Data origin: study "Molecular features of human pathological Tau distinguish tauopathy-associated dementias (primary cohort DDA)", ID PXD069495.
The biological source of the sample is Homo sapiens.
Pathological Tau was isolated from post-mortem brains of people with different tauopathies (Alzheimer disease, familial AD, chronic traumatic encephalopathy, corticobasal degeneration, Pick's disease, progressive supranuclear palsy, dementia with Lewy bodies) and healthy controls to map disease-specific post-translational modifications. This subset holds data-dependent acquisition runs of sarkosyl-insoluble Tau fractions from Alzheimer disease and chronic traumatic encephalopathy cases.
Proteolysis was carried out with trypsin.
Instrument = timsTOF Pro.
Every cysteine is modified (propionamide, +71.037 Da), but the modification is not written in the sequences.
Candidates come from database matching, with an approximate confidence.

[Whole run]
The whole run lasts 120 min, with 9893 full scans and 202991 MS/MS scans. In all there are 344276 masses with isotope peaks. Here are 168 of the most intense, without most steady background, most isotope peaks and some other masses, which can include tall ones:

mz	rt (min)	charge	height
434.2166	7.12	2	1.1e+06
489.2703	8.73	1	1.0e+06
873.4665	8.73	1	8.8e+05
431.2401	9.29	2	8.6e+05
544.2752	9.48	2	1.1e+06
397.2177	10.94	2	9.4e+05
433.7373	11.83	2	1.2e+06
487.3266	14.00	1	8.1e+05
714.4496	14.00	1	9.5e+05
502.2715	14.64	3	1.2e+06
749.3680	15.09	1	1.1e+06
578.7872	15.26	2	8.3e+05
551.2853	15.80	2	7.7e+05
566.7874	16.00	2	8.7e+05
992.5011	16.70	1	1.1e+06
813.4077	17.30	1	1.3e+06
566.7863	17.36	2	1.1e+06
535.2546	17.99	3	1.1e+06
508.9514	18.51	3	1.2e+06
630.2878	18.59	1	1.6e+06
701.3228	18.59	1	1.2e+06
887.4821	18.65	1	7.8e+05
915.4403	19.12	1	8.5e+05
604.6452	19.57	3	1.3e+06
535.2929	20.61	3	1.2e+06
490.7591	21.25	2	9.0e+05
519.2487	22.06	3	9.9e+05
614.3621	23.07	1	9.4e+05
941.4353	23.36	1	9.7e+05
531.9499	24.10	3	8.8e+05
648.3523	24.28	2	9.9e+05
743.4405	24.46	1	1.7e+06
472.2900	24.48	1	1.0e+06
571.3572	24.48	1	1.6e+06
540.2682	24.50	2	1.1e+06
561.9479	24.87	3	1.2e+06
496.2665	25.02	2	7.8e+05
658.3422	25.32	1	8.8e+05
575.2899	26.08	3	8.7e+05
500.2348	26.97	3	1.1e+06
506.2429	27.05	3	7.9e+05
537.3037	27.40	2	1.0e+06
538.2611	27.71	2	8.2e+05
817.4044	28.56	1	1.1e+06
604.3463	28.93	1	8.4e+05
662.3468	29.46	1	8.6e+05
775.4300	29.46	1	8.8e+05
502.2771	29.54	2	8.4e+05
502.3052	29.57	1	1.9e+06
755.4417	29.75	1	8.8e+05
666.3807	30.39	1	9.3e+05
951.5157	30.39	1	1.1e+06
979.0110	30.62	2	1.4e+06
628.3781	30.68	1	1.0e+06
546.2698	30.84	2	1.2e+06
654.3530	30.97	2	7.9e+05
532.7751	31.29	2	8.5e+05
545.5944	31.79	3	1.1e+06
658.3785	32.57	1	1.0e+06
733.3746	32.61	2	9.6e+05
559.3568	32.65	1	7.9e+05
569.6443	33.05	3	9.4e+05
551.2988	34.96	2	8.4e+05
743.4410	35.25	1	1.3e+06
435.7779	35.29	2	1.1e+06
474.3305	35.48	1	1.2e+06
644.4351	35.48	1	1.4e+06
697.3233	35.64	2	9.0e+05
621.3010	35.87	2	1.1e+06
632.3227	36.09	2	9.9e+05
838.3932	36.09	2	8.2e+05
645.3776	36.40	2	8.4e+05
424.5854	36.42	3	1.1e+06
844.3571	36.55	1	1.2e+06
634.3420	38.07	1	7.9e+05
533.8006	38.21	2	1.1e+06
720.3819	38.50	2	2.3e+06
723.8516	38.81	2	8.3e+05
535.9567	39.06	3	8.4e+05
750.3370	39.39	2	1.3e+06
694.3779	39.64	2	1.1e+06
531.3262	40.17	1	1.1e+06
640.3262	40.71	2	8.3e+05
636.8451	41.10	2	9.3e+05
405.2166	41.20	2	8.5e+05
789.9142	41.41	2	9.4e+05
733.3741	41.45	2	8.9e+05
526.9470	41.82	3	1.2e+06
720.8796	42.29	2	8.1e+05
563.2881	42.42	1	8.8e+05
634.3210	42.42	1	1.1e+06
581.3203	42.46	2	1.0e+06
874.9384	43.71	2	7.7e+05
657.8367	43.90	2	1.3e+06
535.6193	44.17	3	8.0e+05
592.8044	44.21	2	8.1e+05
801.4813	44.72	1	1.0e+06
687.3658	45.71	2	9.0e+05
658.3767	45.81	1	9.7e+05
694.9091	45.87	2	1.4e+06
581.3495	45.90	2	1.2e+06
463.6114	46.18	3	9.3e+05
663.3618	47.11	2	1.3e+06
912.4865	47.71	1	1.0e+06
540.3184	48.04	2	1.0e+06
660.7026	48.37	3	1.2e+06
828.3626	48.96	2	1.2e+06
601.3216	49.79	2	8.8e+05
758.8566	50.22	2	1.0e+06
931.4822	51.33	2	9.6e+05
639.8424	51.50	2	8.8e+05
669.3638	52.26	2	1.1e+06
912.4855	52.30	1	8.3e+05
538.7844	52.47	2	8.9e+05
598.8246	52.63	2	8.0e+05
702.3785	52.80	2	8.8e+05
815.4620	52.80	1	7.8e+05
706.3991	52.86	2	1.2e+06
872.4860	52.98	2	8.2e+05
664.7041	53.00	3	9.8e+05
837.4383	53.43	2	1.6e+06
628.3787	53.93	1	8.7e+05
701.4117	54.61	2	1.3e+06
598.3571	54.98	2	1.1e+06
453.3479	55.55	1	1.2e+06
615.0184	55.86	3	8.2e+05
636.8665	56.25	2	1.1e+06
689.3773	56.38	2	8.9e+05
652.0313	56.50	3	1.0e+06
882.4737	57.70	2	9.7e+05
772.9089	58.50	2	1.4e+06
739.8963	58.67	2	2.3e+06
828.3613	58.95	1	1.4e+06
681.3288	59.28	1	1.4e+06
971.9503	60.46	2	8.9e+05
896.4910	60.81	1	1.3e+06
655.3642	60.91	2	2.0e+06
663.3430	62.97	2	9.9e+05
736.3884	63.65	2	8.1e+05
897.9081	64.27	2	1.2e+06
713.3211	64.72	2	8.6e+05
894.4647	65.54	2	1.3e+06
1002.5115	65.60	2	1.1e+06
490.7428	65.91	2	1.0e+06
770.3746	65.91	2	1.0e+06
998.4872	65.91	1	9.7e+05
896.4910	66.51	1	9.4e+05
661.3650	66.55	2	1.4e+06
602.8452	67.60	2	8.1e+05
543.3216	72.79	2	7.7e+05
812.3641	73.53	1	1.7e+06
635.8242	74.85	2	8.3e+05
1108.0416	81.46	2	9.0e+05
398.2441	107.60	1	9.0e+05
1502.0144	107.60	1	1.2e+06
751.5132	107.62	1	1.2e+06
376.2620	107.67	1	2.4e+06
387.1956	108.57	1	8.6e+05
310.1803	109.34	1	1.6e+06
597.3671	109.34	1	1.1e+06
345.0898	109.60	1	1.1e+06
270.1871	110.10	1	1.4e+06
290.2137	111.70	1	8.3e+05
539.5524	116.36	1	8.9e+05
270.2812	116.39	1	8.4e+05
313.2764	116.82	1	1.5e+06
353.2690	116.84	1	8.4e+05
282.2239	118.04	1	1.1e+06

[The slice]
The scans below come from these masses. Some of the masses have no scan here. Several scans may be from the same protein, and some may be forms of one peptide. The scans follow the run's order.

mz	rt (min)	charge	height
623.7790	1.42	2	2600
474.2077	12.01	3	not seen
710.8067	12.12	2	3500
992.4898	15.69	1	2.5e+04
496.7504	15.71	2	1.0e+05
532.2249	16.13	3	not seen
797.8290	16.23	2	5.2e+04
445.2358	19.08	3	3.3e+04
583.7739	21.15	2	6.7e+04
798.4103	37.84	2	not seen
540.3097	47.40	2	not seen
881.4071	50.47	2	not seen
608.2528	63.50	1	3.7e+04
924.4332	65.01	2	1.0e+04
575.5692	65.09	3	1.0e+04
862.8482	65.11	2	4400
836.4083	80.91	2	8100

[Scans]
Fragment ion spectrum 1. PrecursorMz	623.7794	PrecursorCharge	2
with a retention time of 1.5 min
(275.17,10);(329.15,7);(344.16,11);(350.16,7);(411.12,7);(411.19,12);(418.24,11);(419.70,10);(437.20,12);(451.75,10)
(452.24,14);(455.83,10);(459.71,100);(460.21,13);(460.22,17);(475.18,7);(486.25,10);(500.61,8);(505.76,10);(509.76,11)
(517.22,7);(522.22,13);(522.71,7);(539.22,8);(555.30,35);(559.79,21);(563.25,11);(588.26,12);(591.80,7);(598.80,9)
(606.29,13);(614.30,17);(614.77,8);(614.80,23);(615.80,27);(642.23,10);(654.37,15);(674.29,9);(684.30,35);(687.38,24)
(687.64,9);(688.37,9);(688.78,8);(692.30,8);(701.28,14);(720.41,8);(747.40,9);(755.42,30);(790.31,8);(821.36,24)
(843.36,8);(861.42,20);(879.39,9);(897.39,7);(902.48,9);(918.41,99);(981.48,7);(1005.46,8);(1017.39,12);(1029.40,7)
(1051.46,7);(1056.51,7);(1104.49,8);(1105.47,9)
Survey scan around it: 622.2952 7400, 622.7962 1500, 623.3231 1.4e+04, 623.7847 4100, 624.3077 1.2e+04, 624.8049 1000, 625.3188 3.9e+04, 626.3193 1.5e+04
Assignment: AAADPHECYAK, almost certain, 99%
Source protein: Albumin (ALB, P02768)
Ion assignments:
b4	329.15
y6++	411.19
y7++	459.71
y8++	517.22
y10++	588.26
precursor-H2O++	614.77
b7-H2O	674.29
y5	684.30
b7	692.30
y6	821.36
y7	918.41
b9	1029.40
y9	1104.49

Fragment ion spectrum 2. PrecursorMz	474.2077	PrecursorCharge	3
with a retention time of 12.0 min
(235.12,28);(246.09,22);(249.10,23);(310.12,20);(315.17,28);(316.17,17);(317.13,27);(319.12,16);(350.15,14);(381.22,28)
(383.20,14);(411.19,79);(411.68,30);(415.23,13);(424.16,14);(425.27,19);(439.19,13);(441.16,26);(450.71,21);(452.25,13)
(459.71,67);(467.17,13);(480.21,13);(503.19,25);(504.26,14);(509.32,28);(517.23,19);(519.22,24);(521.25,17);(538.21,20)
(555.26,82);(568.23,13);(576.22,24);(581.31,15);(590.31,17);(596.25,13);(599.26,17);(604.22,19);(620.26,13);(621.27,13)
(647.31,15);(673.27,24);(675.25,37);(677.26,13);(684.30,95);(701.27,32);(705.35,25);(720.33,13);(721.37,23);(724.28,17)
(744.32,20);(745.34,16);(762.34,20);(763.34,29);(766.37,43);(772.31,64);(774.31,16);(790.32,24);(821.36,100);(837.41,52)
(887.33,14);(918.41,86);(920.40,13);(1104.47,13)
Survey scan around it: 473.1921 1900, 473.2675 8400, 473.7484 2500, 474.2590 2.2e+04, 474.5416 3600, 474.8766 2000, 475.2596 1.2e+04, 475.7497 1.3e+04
Relative to scan 1, the neutral mass is about 174.06 Da heavier. Recurring here: that scan's y5, y6, y6++, y7, y7++, y8++ and y9. Shifted by that mass: scan 1's b4 to 503.19 (b5 here).
Assignment: CAAADPHECYAK, almost certain, 99%
Source protein: Albumin (ALB, P02768)
Ion assignments:
b2	246.09
b3	317.13
y3	381.22
y6++	411.19
HEC internal	441.16
y7-H2O++	450.71
y7++	459.71
b5	503.19
y8++	517.23
PHEC internal	538.21
y4	555.26
HECY internal	604.22
y5	684.30
PHECY internal	701.27
PHECYA internal	772.31
y6	821.36
y7	918.41
y9	1104.47

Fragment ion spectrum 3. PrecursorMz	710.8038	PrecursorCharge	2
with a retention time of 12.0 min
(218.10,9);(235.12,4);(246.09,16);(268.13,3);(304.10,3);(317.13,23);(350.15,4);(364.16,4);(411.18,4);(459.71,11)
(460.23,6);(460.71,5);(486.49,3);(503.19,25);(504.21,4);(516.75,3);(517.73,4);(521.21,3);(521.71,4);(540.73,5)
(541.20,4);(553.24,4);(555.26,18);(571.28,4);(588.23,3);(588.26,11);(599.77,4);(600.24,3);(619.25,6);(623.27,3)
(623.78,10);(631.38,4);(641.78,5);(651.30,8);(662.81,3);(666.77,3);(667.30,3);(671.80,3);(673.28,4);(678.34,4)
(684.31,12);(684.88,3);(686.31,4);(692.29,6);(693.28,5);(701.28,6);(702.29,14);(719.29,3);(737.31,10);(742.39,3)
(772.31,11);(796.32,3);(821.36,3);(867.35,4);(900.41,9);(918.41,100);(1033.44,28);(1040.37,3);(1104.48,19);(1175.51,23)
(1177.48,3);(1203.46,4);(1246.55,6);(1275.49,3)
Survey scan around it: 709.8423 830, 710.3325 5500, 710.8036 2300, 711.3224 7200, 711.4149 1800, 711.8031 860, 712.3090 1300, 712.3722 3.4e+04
The same neutral mass as scan 2, at another charge and at about the same time. Recurring here: that scan's b5, y4, y5, y6, y6++, y7, y7++ and y9.
Assignment: CAAADPHECYAK, almost certain, 99%
Source protein: Albumin (ALB, P02768)
Ion assignments:
a2	218.10
PH internal	235.12
b2	246.09
EC internal	304.10
b3	317.13
DPH internal	350.15
PHE internal	364.16
y6++	411.18
y7++	459.71
b5	503.19
y4	555.26
y10++	588.26
b6	600.24
y11++	623.78
y5	684.31
PHECY internal	701.28
precursor-NH3++	702.29
b7-H2O	719.29
b7	737.31
PHECYA internal	772.31
y6	821.36
y7-H2O	900.41
y7	918.41
y8	1033.44
y9	1104.48
y10	1175.51
b10	1203.46
y11	1246.55

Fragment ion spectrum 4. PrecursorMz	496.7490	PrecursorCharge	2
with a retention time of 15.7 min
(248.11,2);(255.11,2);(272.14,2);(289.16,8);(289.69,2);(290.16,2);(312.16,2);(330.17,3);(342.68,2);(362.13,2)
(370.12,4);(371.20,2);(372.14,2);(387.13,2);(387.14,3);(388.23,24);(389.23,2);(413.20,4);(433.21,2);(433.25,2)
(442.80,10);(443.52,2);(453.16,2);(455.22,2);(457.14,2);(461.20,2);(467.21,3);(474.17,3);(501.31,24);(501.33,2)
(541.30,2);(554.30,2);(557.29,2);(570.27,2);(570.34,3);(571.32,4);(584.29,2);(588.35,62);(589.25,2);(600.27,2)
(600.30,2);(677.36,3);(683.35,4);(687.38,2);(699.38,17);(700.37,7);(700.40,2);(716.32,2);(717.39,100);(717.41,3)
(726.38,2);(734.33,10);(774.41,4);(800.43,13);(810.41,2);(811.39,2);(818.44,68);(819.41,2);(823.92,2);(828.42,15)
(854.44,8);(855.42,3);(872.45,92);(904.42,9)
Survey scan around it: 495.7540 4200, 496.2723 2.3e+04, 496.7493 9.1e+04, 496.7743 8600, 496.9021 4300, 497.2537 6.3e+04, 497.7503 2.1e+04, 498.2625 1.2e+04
Assignment: CTESLVNR, almost certain, 99%
Source protein: Albumin (ALB, P02768)
Ion assignments:
a2	248.11
y2-NH3	272.14
y2	289.16
ESL-H2O internal	312.16
ESL internal	330.17
y3-NH3	371.20
b3-H2O	387.13
y3	388.23
y4	501.31
y5-H2O	570.34
y5-NH3	571.32
y5	588.35
y6-H2O	699.38
y6-NH3	700.37
y6	717.39
y7-H2O	800.43
y7	818.44

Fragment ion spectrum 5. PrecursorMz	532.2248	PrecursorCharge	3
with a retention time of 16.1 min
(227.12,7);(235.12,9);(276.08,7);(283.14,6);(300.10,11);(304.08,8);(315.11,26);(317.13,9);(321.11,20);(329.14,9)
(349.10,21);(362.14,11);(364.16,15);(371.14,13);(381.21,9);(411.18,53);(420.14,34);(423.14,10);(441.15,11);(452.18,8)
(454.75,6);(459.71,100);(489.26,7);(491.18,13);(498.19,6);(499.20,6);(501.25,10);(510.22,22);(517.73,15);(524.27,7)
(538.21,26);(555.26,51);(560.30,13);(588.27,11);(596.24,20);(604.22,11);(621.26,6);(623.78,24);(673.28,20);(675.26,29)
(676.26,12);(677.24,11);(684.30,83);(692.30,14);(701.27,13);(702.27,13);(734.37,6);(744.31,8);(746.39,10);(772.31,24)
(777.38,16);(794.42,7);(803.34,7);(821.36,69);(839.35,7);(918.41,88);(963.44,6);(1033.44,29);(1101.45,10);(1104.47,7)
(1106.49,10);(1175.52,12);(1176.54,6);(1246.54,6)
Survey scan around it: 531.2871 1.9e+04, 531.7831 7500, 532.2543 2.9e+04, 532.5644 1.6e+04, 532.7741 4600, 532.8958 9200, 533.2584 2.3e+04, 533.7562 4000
Relative to scan 2, this peptide measures about 174.05 Da heavier. Shared peaks include that scan's y3, y4, y5, y6, y6++, y7, y7++ and y9. Shifted by that mass: that scan's b2 to 420.14 (b3 here), b3 to 491.18 (b4 here), b5 to 677.24 (b6 here).
Assignment: CCAAADPHECYAK, almost certain, 99%
Source protein: Albumin (ALB, P02768)
Ion assignments:
PH internal	235.12
CAA internal	317.13
a2	321.11
AAAD internal	329.14
b2	349.10
PHE internal	364.16
y3	381.21
y6++	411.18
b3	420.14
HEC-H2O internal	423.14
HEC internal	441.15
y7++	459.71
b4	491.18
PHEC internal	538.21
y4	555.26
y10++	588.27
HECY internal	604.22
y11++	623.78
b6	677.24
y5	684.30
PHECY internal	701.27
PHECYA internal	772.31
y6-H2O	803.34
y6	821.36
y7	918.41
y8	1033.44
y9	1104.47
y10	1175.52
y11	1246.54

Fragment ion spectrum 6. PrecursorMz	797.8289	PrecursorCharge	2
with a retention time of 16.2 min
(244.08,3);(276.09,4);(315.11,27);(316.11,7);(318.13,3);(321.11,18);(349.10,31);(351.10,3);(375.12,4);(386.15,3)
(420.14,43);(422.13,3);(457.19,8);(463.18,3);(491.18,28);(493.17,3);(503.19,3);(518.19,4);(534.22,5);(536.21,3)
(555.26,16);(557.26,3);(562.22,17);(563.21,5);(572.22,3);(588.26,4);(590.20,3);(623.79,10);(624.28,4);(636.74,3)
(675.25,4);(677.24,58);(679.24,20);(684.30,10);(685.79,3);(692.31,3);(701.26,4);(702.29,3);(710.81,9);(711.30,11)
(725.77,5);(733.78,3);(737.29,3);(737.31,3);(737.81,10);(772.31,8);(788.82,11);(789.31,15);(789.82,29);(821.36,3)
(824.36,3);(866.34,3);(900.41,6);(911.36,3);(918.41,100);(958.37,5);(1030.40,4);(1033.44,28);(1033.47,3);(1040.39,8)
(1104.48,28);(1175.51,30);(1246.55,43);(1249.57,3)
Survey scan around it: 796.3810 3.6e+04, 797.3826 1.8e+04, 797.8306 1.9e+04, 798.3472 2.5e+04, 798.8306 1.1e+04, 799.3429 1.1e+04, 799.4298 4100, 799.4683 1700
The same neutral mass as scan 5, in a different charge state and at about the same time. Recurring here: that scan's y6, y7, y8, y9, y10, y10++, y11 and y11++.
Assignment: CCAAADPHECYAK, almost certain, 99%
Source protein: Albumin (ALB, P02768)
Ion assignments:
a2	321.11
b2	349.10
b3	420.14
a4	463.18
b4	491.18
a5	534.22
y4	555.26
b5	562.22
y10++	588.26
y11++	623.79
b6	677.24
y5	684.30
y12-NH3++	702.29
y12++	710.81
PHECYA internal	772.31
precursor-H2O++	788.82
precursor-NH3++	789.31
y6	821.36
y7-H2O	900.41
b8	911.36
y7	918.41
y8	1033.44
b9	1040.39
y9	1104.48
y10	1175.51
y11	1246.55

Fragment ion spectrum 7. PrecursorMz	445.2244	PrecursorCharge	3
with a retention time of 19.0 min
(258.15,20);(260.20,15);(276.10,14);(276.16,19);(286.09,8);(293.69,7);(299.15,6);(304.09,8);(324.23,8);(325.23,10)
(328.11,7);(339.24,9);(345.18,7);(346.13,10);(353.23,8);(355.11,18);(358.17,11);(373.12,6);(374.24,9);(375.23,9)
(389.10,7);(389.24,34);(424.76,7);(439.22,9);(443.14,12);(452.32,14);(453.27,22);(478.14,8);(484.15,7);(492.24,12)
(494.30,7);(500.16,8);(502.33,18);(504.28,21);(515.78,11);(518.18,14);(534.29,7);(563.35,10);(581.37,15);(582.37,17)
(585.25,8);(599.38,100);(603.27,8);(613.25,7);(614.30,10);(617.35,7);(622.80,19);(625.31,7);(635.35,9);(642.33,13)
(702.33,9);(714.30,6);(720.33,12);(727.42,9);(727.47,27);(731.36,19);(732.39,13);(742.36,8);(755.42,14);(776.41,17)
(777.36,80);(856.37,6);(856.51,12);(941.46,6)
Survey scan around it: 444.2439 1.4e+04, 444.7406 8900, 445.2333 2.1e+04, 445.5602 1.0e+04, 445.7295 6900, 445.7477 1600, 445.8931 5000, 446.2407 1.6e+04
Assignment: ECCEKPLLEK, almost certain, 99%
Source protein: Albumin (ALB, P02768)
Ion assignments:
y2-H2O	258.15
a2	276.10
y2	276.16
b2-H2O	286.09
KPL internal	339.24
y3	389.24
precursor-H2O+++	439.22
KPLL internal	452.32
PLLE internal	453.27
b3	478.14
y4	502.33
y8++	515.78
y5-H2O	581.37
y5	599.38
y6	727.47
y7	856.51

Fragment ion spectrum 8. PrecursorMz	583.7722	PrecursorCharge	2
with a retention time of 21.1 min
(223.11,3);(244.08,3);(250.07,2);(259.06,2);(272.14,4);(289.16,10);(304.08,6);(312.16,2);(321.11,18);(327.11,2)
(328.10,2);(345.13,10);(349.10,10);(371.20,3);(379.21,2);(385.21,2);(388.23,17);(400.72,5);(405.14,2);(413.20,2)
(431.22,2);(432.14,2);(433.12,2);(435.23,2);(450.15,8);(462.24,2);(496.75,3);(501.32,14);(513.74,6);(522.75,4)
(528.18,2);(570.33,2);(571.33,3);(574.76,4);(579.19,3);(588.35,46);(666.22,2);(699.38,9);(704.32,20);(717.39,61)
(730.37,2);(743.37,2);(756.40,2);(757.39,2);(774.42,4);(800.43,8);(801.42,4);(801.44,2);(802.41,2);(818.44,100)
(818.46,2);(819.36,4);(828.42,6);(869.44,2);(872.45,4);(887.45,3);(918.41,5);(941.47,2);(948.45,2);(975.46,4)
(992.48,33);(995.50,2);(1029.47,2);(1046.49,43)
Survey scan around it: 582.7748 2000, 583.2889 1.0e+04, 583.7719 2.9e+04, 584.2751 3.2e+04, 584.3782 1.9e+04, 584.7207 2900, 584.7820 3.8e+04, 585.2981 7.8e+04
Compared with scan 4, this peptide measures about 174.05 Da heavier. Shared peaks include that scan's y2, y3, y4, y5, y6 and y7.
Assignment: CCTESLVNR, almost certain, 99%
Source protein: Albumin (ALB, P02768)
Ion assignments:
y2-NH3	272.14
y2	289.16
a2	321.11
b2	349.10
y3-NH3	371.20
y3	388.23
y7-H2O++	400.72
CTE internal	405.14
TESL internal	431.22
b3-H2O	432.14
b3	450.15
y8++	496.75
y4	501.32
y5-H2O	570.33
y5-NH3	571.33
precursor-H2O++	574.76
b4	579.19
y5	588.35
b5	666.22
y6-H2O	699.38
y6	717.39
y7-H2O	800.43
y7-NH3	801.42
y7	818.44
y8-NH3	975.46
y8	992.48

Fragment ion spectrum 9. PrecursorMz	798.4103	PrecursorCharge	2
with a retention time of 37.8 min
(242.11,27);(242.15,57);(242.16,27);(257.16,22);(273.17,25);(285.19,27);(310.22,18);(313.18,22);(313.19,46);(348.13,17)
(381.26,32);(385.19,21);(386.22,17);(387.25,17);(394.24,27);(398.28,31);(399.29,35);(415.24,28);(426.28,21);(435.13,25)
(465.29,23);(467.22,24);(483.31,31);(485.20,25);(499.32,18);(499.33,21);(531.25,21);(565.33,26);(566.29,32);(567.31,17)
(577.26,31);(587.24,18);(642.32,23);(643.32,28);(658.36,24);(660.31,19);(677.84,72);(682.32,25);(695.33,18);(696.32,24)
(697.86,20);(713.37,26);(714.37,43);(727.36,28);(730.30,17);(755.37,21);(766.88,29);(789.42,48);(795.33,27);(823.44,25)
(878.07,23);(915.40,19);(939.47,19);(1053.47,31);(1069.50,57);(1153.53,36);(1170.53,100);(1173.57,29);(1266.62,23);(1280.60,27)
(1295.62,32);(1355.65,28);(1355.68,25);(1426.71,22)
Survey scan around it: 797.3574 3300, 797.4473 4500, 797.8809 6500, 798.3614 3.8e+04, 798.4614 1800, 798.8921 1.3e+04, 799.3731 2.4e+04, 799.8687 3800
Assignment: GLAAITMDKEYQQK, almost certain, 99%
Source protein: Intermembrane lipid transfer protein VPS13C (VPS13C, Q709C8)
Ion assignments:
b3	242.15
a4	285.19
b4	313.19
a5	398.28
b5	426.28
y4	566.29
y9-NH3++	577.26
y10++	642.32
b7	658.36
y11++	677.84
y5	695.33
y12++	713.37
b8-H2O	755.37
y6	823.44
y8	1069.50
y9-NH3	1153.53
y9	1170.53
y10-NH3	1266.62

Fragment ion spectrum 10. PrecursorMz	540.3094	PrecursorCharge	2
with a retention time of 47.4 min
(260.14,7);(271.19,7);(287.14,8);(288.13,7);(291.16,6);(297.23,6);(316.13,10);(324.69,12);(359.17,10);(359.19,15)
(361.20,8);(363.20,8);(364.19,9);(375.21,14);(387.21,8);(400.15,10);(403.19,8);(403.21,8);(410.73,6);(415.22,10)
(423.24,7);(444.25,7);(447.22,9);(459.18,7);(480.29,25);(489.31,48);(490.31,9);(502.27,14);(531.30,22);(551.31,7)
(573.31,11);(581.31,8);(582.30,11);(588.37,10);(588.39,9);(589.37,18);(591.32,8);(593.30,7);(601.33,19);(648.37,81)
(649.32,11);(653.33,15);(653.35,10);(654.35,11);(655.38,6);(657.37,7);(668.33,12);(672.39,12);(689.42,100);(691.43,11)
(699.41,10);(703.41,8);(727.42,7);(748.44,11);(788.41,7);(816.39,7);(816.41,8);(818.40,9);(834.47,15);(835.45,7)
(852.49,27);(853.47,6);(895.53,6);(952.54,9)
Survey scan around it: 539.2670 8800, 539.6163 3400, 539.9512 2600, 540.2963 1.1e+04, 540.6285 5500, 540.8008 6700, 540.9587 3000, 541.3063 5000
Assignment: GGIYTVLQTK, about even, 40% / GGIYTVIQTK, about even, 40% / other, less likely, 20%
Mass alone cannot separate the I and L versions.
Source protein: Glycogen [starch] synthase, muscle (GYS1, P13807) (or a close relative)
Ion assignments, assuming the first:
y3-NH3	359.19
YTV internal	364.19
y4	489.31
precursor-H2O++	531.30
b6-H2O	573.31
y5	588.37
b6	591.32
y6-NH3	672.39
y6	689.42
y7-H2O	834.47
y7-NH3	835.45
y7	852.49

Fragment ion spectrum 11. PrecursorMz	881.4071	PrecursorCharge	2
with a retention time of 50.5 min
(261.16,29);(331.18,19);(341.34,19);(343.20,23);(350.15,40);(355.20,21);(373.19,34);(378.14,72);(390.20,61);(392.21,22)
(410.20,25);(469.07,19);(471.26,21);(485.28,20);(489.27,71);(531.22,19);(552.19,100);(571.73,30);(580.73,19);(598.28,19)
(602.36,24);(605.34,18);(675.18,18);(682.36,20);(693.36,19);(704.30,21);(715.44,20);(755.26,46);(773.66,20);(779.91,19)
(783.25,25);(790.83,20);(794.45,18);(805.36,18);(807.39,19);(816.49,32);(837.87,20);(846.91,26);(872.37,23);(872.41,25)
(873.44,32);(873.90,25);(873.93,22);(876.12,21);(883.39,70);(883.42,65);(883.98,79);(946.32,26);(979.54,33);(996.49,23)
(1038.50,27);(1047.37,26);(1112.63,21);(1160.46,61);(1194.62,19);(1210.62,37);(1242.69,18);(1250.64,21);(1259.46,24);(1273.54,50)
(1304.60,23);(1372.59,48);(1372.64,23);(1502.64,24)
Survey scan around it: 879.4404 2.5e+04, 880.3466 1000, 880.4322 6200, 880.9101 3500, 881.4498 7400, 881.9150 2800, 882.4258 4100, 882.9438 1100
Assignment: (-17.03)-QEHCGCYTLLVENK, almost certain, 99%
Source protein: Myosin light chain kinase, smooth muscle (MYLK, Q15746)
Ion assignments:
y2	261.16
a3	350.15
b3	378.14
y3	390.20
y4-H2O	471.26
y4	489.27
b4	552.19
b9-H2O++	571.73
b9++	580.73
y5	602.36
y6	715.44
a6	755.26
b6	783.25
y7	816.49
b7	946.32
y8	979.54
b8	1047.37
b9	1160.46
y10	1210.62
b10	1273.54
b11	1372.59

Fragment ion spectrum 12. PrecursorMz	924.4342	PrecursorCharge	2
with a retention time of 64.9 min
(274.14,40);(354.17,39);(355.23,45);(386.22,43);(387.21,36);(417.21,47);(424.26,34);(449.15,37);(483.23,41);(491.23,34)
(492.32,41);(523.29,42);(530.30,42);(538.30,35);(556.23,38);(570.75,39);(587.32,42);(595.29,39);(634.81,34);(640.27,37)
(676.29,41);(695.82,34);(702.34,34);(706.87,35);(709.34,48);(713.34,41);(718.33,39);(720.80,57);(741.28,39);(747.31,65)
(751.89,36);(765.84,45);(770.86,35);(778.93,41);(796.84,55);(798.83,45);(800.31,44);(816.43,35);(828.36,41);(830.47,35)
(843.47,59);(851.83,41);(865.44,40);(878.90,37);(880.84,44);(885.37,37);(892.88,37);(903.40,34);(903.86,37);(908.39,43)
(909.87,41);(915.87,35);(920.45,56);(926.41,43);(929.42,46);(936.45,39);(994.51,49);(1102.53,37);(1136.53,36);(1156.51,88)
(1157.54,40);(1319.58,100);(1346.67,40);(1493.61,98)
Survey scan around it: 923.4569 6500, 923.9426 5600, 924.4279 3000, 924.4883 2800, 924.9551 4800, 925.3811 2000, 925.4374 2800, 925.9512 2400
Assignment: AAIVCYDLTDSSSFER, highly likely, 90%
Source protein: Ras-related protein Rab-24 (RAB24, Q969Q5)
Ion assignments:
b4	355.23
y12++	747.31
y13++	796.84
b8	920.45
b10	1136.53
y10	1156.51
y11	1319.58
y12	1493.61

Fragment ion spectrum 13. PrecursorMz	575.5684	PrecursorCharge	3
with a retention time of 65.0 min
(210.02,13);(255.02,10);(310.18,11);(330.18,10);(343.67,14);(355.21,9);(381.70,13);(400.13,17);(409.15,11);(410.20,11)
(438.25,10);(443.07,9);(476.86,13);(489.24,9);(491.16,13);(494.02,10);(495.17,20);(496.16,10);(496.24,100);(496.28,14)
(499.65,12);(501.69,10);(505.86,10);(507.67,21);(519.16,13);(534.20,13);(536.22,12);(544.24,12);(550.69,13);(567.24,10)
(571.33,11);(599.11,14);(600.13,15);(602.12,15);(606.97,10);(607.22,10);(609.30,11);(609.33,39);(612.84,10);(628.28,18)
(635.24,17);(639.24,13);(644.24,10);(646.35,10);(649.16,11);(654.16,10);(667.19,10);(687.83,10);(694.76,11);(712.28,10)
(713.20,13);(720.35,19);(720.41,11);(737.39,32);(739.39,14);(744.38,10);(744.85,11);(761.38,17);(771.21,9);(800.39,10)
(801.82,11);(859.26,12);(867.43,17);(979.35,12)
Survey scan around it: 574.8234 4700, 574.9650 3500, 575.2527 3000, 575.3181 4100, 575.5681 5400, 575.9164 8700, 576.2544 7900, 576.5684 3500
Assignment: QNCELFEQLGEYK with an iron(III) ion in place of three protons (+52.911 Da); the site is not settled, highly likely, 90%
Source protein: Albumin (ALB, P02768)
Ion assignments:
y2	310.18
b3-NH3	400.13
y4	496.24
b4	599.11
y5	609.33
y6-NH3	720.35
y6	737.39
b6	859.26

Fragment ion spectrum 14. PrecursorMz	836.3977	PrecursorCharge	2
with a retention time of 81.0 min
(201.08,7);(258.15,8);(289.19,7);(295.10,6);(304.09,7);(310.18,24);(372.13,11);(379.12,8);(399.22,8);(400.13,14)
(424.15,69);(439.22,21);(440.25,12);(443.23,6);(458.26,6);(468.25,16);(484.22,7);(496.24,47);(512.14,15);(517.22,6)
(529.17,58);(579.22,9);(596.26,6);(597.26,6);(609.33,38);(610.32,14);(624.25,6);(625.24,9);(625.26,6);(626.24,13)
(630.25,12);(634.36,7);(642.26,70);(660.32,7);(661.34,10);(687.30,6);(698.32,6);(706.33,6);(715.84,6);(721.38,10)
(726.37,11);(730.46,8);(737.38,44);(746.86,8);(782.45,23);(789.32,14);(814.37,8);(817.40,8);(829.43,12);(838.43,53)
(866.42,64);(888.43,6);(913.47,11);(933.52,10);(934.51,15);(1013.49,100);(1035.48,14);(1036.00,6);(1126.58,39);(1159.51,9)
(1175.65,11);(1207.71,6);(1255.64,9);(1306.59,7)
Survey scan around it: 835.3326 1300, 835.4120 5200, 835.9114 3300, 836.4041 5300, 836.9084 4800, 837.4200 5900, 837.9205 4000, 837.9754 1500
Against scan 13, the neutral mass is about 52.90 Da lighter. Shared peaks include scan 13's y2, y4, y5 and y6.
Assignment: QNCELFEQLGEYK, almost certain, 99%
Source protein: Albumin (ALB, P02768)
Ion assignments:
CE internal	304.09
y2	310.18
b3-NH3	400.13
y3	439.22
y4	496.24
b4-NH3	529.17
y5	609.33
b5-NH3	642.26
y11-H2O++	706.33
y6	737.38
b6-NH3	789.32
y7	866.42
y8	1013.49
y9	1126.58
b9-NH3	1159.51
y10	1255.64

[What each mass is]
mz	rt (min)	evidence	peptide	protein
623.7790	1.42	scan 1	AAADPHECYAK	ALB
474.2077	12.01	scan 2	CAAADPHECYAK	ALB
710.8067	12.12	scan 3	CAAADPHECYAK	ALB
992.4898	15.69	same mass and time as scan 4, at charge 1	CTESLVNR	ALB
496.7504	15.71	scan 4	CTESLVNR	ALB
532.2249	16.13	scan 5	CCAAADPHECYAK	ALB
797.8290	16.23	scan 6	CCAAADPHECYAK	ALB
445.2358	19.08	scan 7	ECCEKPLLEK	ALB
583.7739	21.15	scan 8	CCTESLVNR	ALB
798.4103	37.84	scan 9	GLAAITMDKEYQQK	VPS13C
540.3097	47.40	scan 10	GGIYTVLQTK (I or L uncertain)	GYS1 (or a close relative)
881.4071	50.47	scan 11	(-17.03)-QEHCGCYTLLVENK	MYLK
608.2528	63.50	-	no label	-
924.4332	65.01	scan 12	AAIVCYDLTDSSSFER	RAB24
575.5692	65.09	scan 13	QNCELFEQLGEYK plus an iron(III) ion in place of three protons (+52.911 Da), site not determined	ALB
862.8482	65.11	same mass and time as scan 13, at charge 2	QNCELFEQLGEYK + an iron(III) ion in place of three protons (+52.911 Da) (site open)	ALB
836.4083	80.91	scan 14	QNCELFEQLGEYK	ALB

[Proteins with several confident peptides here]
- Scans 1, 2, 3, 4, 5, 6, 7, 8, 13 and 14: 7 peptides of Albumin (ALB, P02768). These scans cover residues 301-310, 384-396, 414-426 and 500-508 of its 609 residues.